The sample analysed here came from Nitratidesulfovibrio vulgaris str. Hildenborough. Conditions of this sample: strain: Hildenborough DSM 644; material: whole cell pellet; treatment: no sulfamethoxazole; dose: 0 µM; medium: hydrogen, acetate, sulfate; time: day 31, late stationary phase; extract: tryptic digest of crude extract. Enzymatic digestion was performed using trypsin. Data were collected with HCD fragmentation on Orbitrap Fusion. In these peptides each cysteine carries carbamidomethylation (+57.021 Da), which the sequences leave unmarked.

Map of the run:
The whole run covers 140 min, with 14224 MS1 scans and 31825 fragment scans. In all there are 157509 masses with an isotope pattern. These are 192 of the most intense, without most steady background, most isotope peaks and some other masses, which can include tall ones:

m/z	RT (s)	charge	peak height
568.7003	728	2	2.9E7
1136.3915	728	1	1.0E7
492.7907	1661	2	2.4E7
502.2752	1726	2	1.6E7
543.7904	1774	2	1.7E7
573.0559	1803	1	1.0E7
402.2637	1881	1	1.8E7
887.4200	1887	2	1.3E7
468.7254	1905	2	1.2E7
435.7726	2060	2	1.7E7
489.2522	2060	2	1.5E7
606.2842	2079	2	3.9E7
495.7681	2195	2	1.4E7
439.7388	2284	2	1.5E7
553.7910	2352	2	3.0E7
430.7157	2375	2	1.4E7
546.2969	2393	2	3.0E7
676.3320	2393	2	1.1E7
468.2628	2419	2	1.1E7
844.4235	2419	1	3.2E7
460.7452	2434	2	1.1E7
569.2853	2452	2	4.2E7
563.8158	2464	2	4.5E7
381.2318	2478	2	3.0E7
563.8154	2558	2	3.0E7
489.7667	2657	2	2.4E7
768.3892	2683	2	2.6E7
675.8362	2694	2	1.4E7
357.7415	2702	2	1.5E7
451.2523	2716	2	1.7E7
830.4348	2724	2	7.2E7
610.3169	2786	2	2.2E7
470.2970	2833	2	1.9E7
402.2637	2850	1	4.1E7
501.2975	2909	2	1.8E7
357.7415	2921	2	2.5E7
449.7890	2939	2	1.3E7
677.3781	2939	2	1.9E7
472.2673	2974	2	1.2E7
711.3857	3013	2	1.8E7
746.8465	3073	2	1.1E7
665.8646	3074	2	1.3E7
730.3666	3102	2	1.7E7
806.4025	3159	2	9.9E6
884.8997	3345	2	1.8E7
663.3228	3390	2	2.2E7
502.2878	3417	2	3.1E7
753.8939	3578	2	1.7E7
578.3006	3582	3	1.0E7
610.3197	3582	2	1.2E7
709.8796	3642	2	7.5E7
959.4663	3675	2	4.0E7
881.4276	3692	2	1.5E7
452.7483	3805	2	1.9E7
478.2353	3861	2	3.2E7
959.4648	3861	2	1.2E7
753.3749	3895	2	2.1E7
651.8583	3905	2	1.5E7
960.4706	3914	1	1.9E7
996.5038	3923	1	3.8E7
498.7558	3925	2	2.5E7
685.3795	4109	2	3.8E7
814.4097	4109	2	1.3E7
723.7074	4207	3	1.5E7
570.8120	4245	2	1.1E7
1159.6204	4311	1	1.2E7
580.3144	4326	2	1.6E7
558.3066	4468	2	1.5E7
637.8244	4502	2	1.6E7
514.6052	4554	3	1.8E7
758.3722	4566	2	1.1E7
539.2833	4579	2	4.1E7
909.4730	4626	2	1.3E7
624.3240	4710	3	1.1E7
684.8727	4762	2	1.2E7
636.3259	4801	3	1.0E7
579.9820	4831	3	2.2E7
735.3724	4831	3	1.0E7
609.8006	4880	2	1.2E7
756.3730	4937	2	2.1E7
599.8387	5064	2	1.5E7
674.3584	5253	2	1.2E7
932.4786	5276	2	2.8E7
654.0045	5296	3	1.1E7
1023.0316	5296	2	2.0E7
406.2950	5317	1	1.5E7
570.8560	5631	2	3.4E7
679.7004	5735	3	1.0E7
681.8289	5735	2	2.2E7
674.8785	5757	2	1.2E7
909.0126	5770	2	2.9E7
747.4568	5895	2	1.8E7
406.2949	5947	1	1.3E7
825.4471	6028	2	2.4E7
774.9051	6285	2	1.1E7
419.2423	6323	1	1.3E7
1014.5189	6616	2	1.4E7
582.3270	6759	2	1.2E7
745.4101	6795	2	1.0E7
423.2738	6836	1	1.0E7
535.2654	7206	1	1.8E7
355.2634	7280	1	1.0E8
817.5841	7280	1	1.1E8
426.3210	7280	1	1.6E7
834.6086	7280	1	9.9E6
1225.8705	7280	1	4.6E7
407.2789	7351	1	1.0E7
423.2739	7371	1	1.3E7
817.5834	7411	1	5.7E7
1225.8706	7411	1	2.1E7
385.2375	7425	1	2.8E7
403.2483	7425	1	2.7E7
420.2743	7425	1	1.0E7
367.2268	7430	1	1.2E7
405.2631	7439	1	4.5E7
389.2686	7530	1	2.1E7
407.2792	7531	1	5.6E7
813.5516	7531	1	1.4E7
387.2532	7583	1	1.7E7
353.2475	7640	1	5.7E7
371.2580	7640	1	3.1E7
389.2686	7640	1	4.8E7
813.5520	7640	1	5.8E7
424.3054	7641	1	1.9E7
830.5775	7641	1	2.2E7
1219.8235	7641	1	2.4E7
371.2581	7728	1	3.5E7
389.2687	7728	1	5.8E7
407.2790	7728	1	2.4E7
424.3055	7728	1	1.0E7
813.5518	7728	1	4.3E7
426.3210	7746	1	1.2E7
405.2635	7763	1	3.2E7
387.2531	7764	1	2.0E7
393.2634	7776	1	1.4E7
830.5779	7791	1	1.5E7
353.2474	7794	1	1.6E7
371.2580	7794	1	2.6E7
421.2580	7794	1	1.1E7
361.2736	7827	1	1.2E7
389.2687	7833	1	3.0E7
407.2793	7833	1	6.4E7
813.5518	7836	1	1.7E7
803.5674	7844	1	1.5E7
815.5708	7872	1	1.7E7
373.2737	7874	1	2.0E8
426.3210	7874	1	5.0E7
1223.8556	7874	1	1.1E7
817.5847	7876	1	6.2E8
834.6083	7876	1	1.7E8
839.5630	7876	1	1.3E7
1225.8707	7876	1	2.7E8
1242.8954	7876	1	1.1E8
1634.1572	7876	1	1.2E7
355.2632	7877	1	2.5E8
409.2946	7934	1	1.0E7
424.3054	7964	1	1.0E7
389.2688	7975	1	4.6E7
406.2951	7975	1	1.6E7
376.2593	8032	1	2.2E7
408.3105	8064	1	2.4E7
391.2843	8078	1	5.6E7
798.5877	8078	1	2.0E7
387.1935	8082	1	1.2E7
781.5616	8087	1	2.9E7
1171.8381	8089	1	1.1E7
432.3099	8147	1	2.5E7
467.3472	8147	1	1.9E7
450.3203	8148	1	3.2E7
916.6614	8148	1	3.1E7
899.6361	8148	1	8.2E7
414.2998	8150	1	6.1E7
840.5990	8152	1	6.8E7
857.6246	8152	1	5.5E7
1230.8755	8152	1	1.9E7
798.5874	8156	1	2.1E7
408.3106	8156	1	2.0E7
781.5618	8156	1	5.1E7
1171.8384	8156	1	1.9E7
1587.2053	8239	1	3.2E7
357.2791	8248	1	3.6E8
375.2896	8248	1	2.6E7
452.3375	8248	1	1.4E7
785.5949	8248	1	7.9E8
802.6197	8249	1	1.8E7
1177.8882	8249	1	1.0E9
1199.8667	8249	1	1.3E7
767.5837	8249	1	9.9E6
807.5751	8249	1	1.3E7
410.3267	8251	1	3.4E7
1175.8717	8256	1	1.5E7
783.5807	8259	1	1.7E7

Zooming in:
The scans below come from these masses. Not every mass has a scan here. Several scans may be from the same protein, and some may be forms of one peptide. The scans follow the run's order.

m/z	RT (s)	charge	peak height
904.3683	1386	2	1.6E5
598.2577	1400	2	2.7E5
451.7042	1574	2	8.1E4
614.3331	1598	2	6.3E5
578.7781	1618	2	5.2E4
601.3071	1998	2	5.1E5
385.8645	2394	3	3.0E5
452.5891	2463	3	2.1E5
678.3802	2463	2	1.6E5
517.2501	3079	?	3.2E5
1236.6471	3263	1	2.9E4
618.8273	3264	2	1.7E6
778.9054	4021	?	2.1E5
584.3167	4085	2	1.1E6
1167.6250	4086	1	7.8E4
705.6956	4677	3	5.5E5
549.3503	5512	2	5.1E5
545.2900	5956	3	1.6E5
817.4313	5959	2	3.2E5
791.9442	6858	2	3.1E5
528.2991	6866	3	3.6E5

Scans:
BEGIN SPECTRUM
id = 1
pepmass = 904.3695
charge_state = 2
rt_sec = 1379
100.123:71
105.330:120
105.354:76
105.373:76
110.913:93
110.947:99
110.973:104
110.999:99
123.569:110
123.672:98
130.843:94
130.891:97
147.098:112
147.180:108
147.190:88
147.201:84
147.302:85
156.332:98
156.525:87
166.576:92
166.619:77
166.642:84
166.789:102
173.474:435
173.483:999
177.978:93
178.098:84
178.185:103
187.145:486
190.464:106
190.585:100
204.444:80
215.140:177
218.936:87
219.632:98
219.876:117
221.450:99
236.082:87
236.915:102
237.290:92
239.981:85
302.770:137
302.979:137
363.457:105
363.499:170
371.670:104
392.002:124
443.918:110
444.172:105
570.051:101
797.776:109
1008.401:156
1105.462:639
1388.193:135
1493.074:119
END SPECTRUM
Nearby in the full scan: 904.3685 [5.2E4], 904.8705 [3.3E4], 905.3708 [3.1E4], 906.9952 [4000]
Interpreted peaks: y9 1105.462 | a2 187.145 | b2 215.140 | y8 1008.401
ID: TIEEDDPSEDEMNQR
Confidence: 0.60
Next best: none close
From: RNA polymerase sigma factor SigA (rpoD, Q72B50), if the peptide is right

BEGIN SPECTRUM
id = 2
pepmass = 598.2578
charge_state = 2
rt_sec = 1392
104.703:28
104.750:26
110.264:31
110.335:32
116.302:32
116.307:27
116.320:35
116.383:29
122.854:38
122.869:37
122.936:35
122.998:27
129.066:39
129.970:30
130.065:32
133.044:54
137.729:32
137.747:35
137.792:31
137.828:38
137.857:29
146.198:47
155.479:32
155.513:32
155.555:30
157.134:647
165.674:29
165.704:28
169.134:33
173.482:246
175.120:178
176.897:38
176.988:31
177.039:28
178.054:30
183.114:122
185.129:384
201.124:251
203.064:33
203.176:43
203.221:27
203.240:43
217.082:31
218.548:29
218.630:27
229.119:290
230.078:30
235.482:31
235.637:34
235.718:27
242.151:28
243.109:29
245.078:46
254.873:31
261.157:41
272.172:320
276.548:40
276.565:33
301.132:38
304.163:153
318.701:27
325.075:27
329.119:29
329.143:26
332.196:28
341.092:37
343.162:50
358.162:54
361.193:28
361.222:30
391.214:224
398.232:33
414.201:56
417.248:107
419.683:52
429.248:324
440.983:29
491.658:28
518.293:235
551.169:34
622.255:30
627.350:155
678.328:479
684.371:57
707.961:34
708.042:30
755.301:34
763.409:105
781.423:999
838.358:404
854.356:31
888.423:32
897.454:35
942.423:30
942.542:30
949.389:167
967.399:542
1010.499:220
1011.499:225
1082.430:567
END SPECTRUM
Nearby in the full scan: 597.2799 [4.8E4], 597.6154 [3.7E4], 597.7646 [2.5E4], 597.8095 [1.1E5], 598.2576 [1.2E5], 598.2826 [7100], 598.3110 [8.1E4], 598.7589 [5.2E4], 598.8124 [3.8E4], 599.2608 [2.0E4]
Interpreted peaks: y8 1082.430 | y7 967.399 | y5 678.328 | y6 838.358 | b2 229.119 | a2 201.124 | y4 518.293 | y1 175.120 | y7-H2O 949.389 | y2 304.163 | y3 417.248 | immonium C(cam) 133.044 | b3 358.162 | y6^2+ 419.683
ID: LDECCTLER
Confidence: 0.99
Next best: none close
From: RNA polymerase sigma factor SigA (rpoD, Q72B50)
Looks chimeric with: ALGGDPGPTPAGGK (2+), giving b2 185.129 | b3 242.151 | y3 261.157 | y4 332.196 | b5 414.201 | y5 429.248 | y7 627.350 | y8 684.371 | y9 781.423 | y12 1010.499

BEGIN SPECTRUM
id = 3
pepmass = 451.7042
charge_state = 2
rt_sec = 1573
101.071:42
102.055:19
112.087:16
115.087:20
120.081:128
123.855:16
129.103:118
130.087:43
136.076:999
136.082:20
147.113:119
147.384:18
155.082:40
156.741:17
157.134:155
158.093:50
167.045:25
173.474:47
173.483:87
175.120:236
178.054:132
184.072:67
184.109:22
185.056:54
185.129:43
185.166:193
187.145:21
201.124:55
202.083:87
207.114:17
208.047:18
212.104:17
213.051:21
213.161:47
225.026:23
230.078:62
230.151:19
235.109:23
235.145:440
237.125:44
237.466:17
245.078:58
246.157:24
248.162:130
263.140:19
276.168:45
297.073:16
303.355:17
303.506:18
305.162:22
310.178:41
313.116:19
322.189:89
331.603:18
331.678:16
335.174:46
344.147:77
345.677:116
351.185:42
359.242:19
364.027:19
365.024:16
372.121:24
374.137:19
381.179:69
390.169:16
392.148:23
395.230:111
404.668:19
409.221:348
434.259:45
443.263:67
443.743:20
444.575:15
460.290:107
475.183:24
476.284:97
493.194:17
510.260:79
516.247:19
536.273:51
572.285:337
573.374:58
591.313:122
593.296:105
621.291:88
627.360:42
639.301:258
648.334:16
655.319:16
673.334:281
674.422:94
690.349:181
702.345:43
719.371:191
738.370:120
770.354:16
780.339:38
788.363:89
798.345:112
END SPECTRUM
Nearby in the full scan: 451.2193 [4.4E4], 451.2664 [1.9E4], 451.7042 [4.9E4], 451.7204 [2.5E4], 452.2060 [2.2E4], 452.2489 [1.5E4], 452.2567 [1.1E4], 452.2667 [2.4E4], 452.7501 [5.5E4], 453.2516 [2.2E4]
Interpreted peaks: immonium Y 136.076 | y3 409.221 | y4 572.285 | y5 673.334 | y1 175.120 | immonium F 120.081 | y2 322.189 | y6 788.363 | a2 202.083 | b2 230.078 | y1-NH3 158.093 | y2-NH3 305.162 | b2-NH3 213.051 | b3-H2O 313.116 | immonium R-NH3 112.087 | y6-H2O 770.354 | y5-H2O 655.319
ID: NDTYSFR
Confidence: 0.99
Next best: none close
From: Lipoprotein, putative (DVU_3042, Q726R4)
Looks chimeric with: QTTLTLAR (2+), giving y2 246.157 | y3 359.242 | y4 460.290 | y5 573.374 | y6 674.422

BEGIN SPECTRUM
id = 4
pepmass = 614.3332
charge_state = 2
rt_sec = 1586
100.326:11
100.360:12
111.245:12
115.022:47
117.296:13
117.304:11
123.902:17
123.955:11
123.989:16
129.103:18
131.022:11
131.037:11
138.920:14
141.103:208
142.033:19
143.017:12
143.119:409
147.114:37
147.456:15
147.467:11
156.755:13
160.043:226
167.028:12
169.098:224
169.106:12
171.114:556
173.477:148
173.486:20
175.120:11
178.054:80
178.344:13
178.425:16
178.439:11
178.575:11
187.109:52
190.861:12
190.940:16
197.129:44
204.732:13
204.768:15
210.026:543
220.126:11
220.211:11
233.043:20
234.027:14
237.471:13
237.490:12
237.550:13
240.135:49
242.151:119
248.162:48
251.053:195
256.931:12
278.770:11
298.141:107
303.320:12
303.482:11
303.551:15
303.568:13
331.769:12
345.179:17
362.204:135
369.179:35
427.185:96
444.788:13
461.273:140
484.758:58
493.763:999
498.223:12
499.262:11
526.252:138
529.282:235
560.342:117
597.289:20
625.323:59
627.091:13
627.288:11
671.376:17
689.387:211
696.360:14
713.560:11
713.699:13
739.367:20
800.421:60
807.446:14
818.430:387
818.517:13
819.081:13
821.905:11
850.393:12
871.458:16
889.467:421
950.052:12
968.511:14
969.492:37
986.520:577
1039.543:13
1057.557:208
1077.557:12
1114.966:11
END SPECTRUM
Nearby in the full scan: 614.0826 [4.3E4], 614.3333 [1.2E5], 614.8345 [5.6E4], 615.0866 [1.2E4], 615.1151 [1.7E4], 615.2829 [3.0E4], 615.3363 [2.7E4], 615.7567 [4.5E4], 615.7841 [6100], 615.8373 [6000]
Interpreted peaks: y9^2+ 493.763 | y9 986.520 | b2 171.114 | y8 889.467 | a2 143.119 | y7 818.430 | y10^2+ 529.282 | int(AP) 169.098 | y6 689.387 | int(AP-CO) 141.103 | y10 1057.557 | y4 461.273 | int(PAEEV) 526.252 | y3 362.204 | b3 242.151 | y5 560.342 | int(PAE) 298.141 | int(PAEE) 427.185 | y7-H2O 800.421 | int(PAEEVV) 625.323 | y9-H2O^2+ 484.758 | int(APA) 240.135 | y2 248.162 | y1 147.114 | y9-NH3 969.492 | int(APAE) 369.179 | y1-H2O 129.103 | y3-NH3 345.179 | y6-H2O 671.376 | y8-H2O 871.458 | y9-H2O 968.511 | y10-H2O 1039.543
ID: AVAPAEEVVNTK
Confidence: 0.99
Next best: none close
From: RNA polymerase sigma factor SigA (rpoD, Q72B50)

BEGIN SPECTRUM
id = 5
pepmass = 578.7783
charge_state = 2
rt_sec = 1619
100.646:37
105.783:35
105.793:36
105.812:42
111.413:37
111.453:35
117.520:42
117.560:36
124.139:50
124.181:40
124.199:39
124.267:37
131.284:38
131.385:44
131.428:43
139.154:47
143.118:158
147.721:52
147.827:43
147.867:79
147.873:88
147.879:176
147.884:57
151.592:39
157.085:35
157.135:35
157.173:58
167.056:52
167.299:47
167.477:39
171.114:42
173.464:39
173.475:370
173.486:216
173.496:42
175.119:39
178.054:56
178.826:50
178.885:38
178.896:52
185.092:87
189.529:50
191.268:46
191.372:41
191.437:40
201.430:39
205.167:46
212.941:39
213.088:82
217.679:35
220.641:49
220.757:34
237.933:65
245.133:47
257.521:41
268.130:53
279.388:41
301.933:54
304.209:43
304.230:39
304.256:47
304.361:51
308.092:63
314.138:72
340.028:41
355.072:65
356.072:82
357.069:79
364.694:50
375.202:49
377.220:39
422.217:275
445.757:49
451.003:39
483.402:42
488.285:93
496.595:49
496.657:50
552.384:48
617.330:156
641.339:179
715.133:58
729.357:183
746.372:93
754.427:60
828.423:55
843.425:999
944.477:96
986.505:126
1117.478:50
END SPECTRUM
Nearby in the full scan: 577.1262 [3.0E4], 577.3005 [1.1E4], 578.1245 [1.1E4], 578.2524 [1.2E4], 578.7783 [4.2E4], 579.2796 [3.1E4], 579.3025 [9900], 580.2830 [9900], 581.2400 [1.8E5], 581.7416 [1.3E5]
Interpreted peaks: y7 843.425 | y7^2+ 422.217 | y5 617.330 | y8 944.477 | y4 488.285 | y6 746.372 | a2 185.092 | b2 213.088 | b3 314.138 | y3 375.202 | y1 175.119
ID: DPTPEEIAER
Confidence: 0.99
Next best: none close
From: RNA polymerase sigma factor SigA (rpoD, Q72B50)

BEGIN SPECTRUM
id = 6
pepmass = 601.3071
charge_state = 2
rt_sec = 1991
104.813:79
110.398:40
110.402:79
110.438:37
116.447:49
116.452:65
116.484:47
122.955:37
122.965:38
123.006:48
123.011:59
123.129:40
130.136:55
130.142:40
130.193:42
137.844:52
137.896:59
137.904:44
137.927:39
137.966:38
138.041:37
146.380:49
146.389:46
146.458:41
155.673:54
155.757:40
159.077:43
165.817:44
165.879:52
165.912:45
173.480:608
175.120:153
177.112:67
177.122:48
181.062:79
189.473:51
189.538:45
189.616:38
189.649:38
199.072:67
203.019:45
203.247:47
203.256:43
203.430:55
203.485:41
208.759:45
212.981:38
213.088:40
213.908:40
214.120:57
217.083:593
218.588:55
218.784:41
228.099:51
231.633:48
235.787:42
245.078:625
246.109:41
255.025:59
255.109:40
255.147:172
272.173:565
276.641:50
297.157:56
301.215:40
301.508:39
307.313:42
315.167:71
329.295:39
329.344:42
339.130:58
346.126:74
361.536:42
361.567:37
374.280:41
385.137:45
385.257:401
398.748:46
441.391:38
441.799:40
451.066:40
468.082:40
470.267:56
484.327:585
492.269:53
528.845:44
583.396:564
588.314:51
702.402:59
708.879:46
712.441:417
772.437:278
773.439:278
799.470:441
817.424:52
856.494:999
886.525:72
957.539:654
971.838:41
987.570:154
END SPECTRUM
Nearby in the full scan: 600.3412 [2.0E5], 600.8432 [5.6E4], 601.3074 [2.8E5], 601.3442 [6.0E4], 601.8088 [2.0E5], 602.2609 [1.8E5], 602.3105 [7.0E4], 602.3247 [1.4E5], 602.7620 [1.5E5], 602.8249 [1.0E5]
Interpreted peaks: y8 856.494 | y9 957.539 | b2 245.078 | a2 217.083 | y4 484.327 | y2 272.173 | y5 583.396 | y7 799.470 | y6 712.441 | y3 385.257 | y2-NH3 255.147 | y1 175.120 | b3 346.126 | y9-H2O^2+ 470.267 | int(TGS-H2O) 228.099 | b4-H2O 385.137 | int(TG) 159.077 | int(TGS) 246.109
ID: DETGSEVVIPR
Confidence: 0.99
Next best: none close
From: Lipoprotein, putative (DVU_3042, Q726R4)

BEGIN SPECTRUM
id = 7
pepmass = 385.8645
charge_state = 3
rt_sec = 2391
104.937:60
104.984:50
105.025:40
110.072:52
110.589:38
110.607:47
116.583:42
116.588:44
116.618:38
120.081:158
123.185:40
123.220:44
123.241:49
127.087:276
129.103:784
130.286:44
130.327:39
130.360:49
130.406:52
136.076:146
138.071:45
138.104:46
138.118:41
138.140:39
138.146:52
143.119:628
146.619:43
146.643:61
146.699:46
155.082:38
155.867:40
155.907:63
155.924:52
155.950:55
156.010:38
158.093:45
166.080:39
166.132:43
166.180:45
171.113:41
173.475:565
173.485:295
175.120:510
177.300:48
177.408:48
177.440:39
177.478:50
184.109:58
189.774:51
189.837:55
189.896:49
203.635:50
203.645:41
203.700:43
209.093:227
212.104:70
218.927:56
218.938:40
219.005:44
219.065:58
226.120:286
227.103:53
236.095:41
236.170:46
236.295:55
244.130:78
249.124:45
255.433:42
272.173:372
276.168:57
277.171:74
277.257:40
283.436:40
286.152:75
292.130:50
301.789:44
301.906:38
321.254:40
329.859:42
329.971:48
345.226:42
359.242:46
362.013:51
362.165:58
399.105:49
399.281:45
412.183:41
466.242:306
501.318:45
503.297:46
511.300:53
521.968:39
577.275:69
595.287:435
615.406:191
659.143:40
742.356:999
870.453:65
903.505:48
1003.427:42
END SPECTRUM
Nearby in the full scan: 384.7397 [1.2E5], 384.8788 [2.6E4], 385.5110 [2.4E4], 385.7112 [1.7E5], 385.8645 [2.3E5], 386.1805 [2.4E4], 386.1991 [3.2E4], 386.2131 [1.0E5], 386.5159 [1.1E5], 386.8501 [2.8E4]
Interpreted peaks: y5 742.356 | a2 143.119 | y1 175.120 | y4 595.287 | y3 466.242 | immonium F 120.081 | immonium Y 136.076 | y2-NH3 286.152 | y4-H2O 577.275 | y6 870.453 | y1-NH3 158.093 | b2 171.113
ID: AVDKFEYQR
Confidence: 0.99
Next best: none close
From: RNA polymerase sigma factor SigA (rpoD, Q72B50)

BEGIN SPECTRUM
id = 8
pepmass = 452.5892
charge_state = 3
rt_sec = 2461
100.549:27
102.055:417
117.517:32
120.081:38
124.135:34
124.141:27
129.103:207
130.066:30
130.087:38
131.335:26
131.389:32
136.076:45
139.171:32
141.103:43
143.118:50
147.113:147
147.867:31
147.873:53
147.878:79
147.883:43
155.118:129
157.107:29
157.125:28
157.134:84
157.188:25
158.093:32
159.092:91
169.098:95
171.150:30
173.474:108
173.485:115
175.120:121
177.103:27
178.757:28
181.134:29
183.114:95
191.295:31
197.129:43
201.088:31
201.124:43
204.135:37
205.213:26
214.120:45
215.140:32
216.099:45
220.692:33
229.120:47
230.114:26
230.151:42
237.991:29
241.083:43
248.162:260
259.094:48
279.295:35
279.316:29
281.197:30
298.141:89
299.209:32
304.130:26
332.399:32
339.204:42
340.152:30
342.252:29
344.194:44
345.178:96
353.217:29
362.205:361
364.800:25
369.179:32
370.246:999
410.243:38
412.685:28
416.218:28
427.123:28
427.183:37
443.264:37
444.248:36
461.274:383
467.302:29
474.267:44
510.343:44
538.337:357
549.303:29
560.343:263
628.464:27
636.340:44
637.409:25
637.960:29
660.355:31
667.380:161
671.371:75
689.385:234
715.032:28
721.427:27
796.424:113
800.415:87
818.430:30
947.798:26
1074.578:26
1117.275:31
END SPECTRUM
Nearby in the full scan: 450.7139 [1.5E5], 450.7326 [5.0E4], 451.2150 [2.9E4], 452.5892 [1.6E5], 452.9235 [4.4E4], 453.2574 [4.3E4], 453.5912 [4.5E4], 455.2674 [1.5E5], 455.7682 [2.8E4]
Relative to scan 4, the neutral mass is about 128.09 Da heavier. Shared peaks include scan 4's y1, y2, y3, y4, y5, y6 and y7. Moved by the same mass: that scan's b2 to 299.209 (b3 here), b3 to 370.246 (b4 here).
Interpreted peaks: b4 370.246 | immonium E 102.055 | y4 461.274 | y3 362.205 | b6 538.337 | y5 560.343 | y2 248.162 | y6 689.385 | y1-H2O 129.103 | b7 667.380 | y1 147.113 | b8 796.424 | y3-NH3 345.178 | int(AP) 169.098 | b2-NH3 183.114 | int(PAE) 298.141 | y7-H2O 800.415 | y6-H2O 671.371 | int(EE) 259.094 | int(EV) 229.120 | int(NT) 216.099 | int(VN) 214.120 | y3-H2O 344.194 | a6 510.343 | b3-H2O^2+ 141.103 | int(EV-CO) 201.124 | int(EE-H2O) 241.083 | y2-H2O 230.151 | int(AVAP) 339.204 | y1-NH3 130.087 | int(PAEE) 427.183 | y4-H2O 443.264 | y4-NH3 444.248 | int(APAE) 369.179 | b3 299.209 | int(AE) 201.088 | y7 818.430 | b3-H2O 281.197 | b4-NH3 353.217 | a4 342.252 | b5 467.302
ID: KAVAPAEEVVNTK
Confidence: 0.99
Next best: none close
From: RNA polymerase sigma factor SigA (rpoD, Q72B50)

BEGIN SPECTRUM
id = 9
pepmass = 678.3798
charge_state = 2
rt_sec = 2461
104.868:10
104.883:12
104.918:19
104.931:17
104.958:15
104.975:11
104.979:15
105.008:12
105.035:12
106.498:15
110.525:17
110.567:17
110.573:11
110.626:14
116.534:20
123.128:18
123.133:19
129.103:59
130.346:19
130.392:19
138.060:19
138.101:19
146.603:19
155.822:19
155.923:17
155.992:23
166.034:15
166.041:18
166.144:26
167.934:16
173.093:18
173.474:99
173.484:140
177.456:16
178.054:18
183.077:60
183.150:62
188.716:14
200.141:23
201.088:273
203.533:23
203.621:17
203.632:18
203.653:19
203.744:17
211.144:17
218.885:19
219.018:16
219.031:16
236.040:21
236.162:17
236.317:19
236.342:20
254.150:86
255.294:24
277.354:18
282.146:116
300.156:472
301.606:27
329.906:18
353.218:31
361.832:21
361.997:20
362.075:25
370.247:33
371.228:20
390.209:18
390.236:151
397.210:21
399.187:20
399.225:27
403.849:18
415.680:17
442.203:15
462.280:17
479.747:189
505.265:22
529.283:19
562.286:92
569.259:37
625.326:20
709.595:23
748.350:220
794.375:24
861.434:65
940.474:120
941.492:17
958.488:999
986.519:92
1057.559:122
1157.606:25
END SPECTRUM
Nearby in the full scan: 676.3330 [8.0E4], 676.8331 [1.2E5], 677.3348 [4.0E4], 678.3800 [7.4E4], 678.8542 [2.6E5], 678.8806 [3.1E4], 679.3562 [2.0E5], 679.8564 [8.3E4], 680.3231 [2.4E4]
Against scan 4, the neutral mass is about 128.09 Da heavier. The peaks in common include scan 4's y9, y10 and y10^2+. Moved by the same mass: scan 4's b3 to 370.247 (b4 here).
Interpreted peaks: y10 1057.559 | y9 986.519 | y1-H2O 129.103 | b4 370.247 | b4-NH3 353.218 | b2 200.141 | y10^2+ 529.283
ID: KAVAPAEEVVNTK
Confidence: 0.90
Next best: none close
From: RNA polymerase sigma factor SigA (rpoD, Q72B50)

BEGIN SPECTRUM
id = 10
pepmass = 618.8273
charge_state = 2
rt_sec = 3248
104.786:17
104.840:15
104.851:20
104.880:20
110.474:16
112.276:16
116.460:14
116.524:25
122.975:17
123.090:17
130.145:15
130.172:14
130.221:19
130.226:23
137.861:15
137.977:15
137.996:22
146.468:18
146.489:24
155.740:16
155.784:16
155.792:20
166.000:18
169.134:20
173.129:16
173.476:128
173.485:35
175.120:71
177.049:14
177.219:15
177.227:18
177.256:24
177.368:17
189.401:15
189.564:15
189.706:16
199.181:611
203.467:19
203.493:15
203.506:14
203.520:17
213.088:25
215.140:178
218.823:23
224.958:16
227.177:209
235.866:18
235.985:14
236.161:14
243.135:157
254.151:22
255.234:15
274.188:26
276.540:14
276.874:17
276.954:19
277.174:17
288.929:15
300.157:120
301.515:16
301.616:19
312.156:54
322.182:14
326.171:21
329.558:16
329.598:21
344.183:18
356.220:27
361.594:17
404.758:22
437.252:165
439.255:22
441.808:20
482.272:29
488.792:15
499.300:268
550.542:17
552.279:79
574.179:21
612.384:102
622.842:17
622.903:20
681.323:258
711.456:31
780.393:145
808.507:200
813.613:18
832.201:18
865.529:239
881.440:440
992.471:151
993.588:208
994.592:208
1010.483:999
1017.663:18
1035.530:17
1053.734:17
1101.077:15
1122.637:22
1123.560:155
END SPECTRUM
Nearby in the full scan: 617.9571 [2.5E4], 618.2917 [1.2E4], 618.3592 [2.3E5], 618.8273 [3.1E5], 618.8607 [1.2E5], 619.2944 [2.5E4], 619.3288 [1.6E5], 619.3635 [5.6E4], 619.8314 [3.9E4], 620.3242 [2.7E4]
Interpreted peaks: y8 1010.483 | a2 199.181 | y7 881.440 | y5 681.323 | b2 227.177 | y3 437.252 | y9 1123.560 | y8-H2O 992.471 | y6 780.393 | y4 552.279 | y1 175.120 | b3 356.220 | y2 274.188 | b4-H2O 439.255 | int(IET-H2O) 326.171 | int(IET) 344.183
ID: IIETVEDYVR
Confidence: 0.99
Next best: none close
From: RNA polymerase sigma factor SigA (rpoD, Q72B50)
Looks chimeric with: LEGAGPVLPQVR (2+), giving b2 243.135 | b3 300.157 | y4 499.300 | y5 612.384 | y6 711.456 | y7 808.507 | y8 865.529 | y10 993.588 | y11 1122.637

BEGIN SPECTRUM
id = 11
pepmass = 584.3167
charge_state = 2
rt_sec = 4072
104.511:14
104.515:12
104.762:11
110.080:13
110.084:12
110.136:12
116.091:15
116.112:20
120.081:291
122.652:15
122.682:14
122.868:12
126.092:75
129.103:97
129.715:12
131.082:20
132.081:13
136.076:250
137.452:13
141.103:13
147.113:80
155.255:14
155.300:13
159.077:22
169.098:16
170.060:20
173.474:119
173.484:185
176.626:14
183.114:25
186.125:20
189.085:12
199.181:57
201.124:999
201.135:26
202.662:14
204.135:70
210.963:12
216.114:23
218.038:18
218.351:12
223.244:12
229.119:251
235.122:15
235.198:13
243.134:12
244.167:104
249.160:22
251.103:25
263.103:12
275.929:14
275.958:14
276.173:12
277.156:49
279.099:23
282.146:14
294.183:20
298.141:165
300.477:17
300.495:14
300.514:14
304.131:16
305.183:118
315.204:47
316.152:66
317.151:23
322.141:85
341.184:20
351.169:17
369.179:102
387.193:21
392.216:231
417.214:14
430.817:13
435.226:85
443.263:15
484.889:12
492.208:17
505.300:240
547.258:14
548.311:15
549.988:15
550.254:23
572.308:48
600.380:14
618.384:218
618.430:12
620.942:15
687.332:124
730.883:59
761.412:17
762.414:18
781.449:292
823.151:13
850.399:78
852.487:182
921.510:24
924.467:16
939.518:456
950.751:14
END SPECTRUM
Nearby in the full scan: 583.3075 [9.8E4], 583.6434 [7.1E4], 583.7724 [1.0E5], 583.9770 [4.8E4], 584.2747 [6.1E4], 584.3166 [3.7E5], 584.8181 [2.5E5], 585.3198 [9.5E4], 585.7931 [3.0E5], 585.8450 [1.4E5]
Interpreted peaks: a2 201.124 | y9 939.518 | y7 781.449 | b2 229.119 | immonium Y 136.076 | y5 505.300 | y4 392.216 | y6 618.384 | y8 852.487 | b3-H2O 298.141 | y3 305.183 | b4-H2O 369.179 | y1-H2O 129.103 | int(SAY) 322.141 | int(LSAY) 435.226 | y1 147.113 | y2 204.135 | b3 316.152 | int(YI) 277.156 | y9-H2O 921.510 | b5 550.254 | int(SA) 159.077 | int(YI-CO) 249.160 | b4 387.193 | int(SA-CO) 131.082 | y2-H2O 186.125 | int(SAY-H2O) 304.131 | y6-H2O 600.380
ID: DLSAYILSTGK
Confidence: 0.99
Next best: none close
From: RNA polymerase sigma factor SigA (rpoD, Q72B50)

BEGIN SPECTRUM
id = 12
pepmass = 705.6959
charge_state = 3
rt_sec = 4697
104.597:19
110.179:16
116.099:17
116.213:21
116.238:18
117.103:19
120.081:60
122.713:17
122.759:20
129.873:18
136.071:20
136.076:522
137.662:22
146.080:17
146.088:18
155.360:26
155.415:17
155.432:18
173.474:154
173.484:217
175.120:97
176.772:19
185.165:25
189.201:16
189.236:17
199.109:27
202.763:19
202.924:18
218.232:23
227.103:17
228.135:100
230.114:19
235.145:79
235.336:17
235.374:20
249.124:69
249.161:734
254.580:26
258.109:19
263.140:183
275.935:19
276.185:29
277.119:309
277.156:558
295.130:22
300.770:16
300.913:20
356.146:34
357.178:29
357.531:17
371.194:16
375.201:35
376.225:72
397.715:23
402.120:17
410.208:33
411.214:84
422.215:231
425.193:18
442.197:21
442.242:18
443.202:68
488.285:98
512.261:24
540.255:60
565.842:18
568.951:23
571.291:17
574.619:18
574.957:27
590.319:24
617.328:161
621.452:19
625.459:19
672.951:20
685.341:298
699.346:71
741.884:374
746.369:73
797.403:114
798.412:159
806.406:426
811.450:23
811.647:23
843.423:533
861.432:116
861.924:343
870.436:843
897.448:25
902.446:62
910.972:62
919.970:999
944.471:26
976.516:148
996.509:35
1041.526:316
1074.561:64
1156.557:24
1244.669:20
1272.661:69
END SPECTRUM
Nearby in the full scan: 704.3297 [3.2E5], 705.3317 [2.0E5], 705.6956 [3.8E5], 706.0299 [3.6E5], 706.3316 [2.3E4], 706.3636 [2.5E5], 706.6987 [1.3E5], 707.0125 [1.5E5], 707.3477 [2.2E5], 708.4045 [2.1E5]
Against scan 5, the neutral mass is about 958.52 Da heavier. Shared peaks include scan 5's y1, y3, y4, y5, y6, y7, y7^2+ and y8. Moved by the same mass: scan 5's b3 to 1272.661 (b11 here).
Interpreted peaks: y16^2+ 919.970 | y15^2+ 870.436 | a2 249.161 | b2 277.156 | y7 843.423 | immonium Y 136.076 | y14^2+ 806.406 | y13^2+ 741.884 | y9 1041.526 | y12^2+ 685.341 | y7^2+ 422.215 | y5 617.328 | y17^2+ 976.516 | y15-H2O^2+ 861.432 | y14-H2O^2+ 797.403 | int(VQ) 228.135 | y4 488.285 | y1 175.120 | y6 746.369 | b3 376.225 | b11 1272.661 | b9 1074.561 | y16-H2O^2+ 910.972 | y3 375.201 | int(PEE) 356.146 | int(VQE) 357.178 | int(PT) 199.109 | y8 944.471 | y9-H2O^2+ 512.261 | y10 1156.557 | a11 1244.669 | int(QE-CO) 230.114 | int(QE) 258.109 | int(LGRD) 442.242 | int(PE) 227.103 | int(QEL) 371.194
ID: YLVQELGRDPTPEEIAER
Confidence: 0.99
Next best: none close
From: RNA polymerase sigma factor SigA (rpoD, Q72B50)

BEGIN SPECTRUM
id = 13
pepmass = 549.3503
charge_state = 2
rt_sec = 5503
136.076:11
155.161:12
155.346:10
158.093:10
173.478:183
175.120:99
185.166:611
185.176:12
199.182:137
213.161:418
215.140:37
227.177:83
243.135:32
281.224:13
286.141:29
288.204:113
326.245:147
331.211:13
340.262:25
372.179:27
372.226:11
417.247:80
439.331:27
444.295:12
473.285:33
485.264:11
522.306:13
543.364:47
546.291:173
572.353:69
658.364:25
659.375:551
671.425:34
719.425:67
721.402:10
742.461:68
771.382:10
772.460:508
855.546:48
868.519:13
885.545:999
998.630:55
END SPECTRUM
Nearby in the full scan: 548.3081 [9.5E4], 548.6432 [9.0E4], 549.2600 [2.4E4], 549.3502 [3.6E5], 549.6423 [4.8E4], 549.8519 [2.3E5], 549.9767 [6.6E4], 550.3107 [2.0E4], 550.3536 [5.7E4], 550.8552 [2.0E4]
Interpreted peaks: y7 885.545 | a2 185.166 | y5 659.375 | y6 772.460 | b2 213.161 | y4 546.291 | b3 326.245 | int(IL-CO) 199.182 | y2 288.204 | y1 175.120 | int(IL) 227.177 | y3 417.247 | y8 998.630 | int(LE-CO) 215.140 | int(LE) 243.135 | b4 439.331 | int(LEE) 372.179 | int(ILL) 340.262 | y7-NH3 868.519 | int(LLEE) 485.264 | y1-NH3 158.093
ID: VILLLEEIR
Confidence: 0.99
Next best: none close
From: RNA polymerase sigma factor SigA (rpoD, Q72B50)

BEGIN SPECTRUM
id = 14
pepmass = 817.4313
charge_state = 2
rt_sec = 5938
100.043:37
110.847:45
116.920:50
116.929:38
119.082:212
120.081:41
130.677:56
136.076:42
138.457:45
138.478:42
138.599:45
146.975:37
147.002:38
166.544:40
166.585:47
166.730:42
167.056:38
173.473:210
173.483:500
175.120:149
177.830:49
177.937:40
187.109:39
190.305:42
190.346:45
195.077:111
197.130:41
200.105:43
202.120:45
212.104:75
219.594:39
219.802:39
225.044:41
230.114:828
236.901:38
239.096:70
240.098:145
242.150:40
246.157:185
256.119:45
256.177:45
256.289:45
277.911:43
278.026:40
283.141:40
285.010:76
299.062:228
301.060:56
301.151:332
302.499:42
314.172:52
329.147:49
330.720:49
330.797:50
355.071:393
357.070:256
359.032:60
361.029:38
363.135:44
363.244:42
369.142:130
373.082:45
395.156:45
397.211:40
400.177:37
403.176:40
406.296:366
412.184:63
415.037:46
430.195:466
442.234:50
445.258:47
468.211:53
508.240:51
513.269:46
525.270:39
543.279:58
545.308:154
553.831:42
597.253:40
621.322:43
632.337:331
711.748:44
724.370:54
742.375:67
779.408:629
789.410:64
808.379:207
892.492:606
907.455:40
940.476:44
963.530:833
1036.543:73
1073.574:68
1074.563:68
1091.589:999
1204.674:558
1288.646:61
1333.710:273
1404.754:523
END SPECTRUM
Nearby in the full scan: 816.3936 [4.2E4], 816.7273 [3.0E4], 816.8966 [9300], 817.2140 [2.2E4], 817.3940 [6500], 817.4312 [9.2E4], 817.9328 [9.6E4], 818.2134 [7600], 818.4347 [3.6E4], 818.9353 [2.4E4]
Interpreted peaks: y10 1091.589 | y9 963.530 | b2 230.114 | y7 779.408 | y8 892.492 | y11 1204.674 | y13 1404.754 | b4 430.195 | b3 301.151 | y6 632.337 | y12 1333.710 | y2 246.157 | y5 545.308 | y1 175.120 | b2-H2O 212.104 | y10-H2O 1073.574 | y10-NH3 1074.563 | b7 742.375 | b4-H2O 412.184 | b5 543.279 | b7-H2O 724.370 | int(AEI) 314.172 | int(QAEI) 442.234 | int(QAE) 329.147 | a2 202.120 | int(QA) 200.105 | immonium F 120.081 | int(IQ) 242.150 | b3-H2O 283.141 | b5-H2O 525.270
ID: TQAEIQALFSGLEAR
Confidence: 0.99
Next best: none close
From: RNA polymerase sigma factor SigA (rpoD, Q72B50)

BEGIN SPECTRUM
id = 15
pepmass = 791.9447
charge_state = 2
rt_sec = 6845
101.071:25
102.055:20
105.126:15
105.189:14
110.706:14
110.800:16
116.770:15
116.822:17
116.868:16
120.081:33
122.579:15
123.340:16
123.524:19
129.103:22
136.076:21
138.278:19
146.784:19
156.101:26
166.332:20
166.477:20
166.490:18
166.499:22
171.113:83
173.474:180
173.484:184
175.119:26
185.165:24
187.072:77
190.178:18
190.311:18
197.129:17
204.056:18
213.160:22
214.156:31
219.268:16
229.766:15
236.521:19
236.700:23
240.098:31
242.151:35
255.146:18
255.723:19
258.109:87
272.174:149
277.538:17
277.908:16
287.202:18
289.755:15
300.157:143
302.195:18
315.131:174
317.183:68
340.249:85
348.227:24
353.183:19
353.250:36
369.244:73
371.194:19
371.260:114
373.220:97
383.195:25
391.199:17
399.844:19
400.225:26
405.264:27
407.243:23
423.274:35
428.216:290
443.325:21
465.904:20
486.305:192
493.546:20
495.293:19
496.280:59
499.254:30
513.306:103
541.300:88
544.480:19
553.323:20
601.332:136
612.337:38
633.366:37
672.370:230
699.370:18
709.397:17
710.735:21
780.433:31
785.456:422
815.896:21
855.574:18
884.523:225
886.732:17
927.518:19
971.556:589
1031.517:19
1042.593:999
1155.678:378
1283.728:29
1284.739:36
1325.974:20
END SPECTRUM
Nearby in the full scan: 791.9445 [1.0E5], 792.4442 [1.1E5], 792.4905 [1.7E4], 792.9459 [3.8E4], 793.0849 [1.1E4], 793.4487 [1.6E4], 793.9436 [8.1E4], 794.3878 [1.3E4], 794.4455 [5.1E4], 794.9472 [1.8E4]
Interpreted peaks: y10 1042.593 | y9 971.556 | y7 785.456 | y11 1155.678 | b4 428.216 | y6 672.370 | y8 884.523 | y4 486.305 | int(GEQ) 315.131 | y2 272.174 | b3 300.157 | y5 601.332 | a5 513.306 | y3 373.220 | b5 541.300 | int(EQ) 258.109 | b2 171.113 | int(GE) 187.072 | b6 612.337 | y12-H2O^2+ 633.366 | y12 iso1 1284.739 | int(QI) 242.151 | int(EQ-H2O) 240.098 | int(QI-CO) 214.156 | b8-H2O 780.433 | y12 1283.728 | y1 175.119 | immonium Q 101.071 | int(VL-CO) 185.165 | int(VL) 213.160 | immonium E 102.055 | int(EQI) 371.194 | int(EQI-H2O) 353.183 | y2-NH3 255.146 | b7 699.370
ID: LGEQIASVLADLTPR
Confidence: 0.99
Next best: none close
From: RNA polymerase sigma factor SigA (rpoD, Q72B50)

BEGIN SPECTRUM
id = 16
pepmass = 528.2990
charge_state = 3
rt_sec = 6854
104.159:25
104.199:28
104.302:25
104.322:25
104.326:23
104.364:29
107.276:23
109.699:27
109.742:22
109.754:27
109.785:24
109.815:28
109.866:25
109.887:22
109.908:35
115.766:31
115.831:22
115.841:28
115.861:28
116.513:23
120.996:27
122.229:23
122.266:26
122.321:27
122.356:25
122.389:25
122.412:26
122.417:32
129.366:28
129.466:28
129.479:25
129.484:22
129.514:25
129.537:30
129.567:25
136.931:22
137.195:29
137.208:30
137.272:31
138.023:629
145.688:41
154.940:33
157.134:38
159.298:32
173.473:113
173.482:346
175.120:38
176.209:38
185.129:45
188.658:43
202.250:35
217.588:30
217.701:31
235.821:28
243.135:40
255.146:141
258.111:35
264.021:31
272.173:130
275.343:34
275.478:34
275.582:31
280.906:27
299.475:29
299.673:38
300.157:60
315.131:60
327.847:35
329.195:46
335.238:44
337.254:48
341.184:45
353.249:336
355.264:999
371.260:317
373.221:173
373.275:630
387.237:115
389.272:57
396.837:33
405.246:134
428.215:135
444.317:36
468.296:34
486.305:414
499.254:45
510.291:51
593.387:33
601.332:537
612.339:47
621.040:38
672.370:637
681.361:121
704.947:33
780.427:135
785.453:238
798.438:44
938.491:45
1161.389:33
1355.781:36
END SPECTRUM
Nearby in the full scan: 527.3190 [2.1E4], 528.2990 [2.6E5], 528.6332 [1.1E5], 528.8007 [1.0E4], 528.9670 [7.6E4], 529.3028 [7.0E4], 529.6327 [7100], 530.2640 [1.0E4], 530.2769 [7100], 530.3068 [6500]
Same neutral mass as scan 15, in a different charge state and at about the same time. Recurring here: scan 15's b6, y1, y2, y3, y4, y5, y6 and y7.
Interpreted peaks: y6 672.370 | y5 601.332 | y4 486.305 | y7 785.453 | y3 373.221 | y2-NH3 255.146 | b8-H2O 780.427 | b4 428.215 | y2 272.173 | b7-H2O 681.361 | int(GEQ) 315.131 | b3 300.157 | b6 612.339 | b8 798.438 | y1 175.120 | y4-H2O 468.296
ID: LGEQIASVLADLTPR
Confidence: 0.98
Next best: none close
From: RNA polymerase sigma factor SigA (rpoD, Q72B50)

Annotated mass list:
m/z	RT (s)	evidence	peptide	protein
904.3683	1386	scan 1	TIEEDDPSEDEMNQR (uncertain)	rpoD, if the peptide is right
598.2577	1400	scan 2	LDECCTLER	rpoD
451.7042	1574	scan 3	NDTYSFR	Lipoprotein, putative (Q726R4)
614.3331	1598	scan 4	AVAPAEEVVNTK	rpoD
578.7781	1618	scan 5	DPTPEEIAER	rpoD
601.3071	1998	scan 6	DETGSEVVIPR	Lipoprotein, putative (Q726R4)
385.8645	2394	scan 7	AVDKFEYQR	rpoD
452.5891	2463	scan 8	KAVAPAEEVVNTK	rpoD
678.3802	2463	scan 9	KAVAPAEEVVNTK	rpoD
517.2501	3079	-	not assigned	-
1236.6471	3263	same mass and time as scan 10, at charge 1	IIETVEDYVR	rpoD
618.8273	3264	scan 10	IIETVEDYVR	rpoD
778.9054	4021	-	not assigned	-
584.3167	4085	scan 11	DLSAYILSTGK	rpoD
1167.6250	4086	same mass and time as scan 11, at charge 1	DLSAYILSTGK	rpoD
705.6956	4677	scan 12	YLVQELGRDPTPEEIAER	rpoD
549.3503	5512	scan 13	VILLLEEIR	rpoD
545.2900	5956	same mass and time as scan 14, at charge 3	TQAEIQALFSGLEAR	rpoD
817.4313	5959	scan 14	TQAEIQALFSGLEAR	rpoD
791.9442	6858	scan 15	LGEQIASVLADLTPR	rpoD
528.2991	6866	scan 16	LGEQIASVLADLTPR	rpoD

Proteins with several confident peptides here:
- Scans 2, 4, 5, 7, 8, 9, 10, 11, 12, 13, 14, 15 and 16: 11 peptides of RNA polymerase sigma factor SigA (rpoD, Q72B50). These scans cover residues 185-193, 206-214, 247-256, 264-289, 392-400, 446-463 and 504-531 of its 590 residues. Scan 1 may belong here too.
- Scans 3 and 6: 2 peptides of Lipoprotein, putative (DVU_3042, Q726R4). These scans cover residues 50-67 of its 78 residues.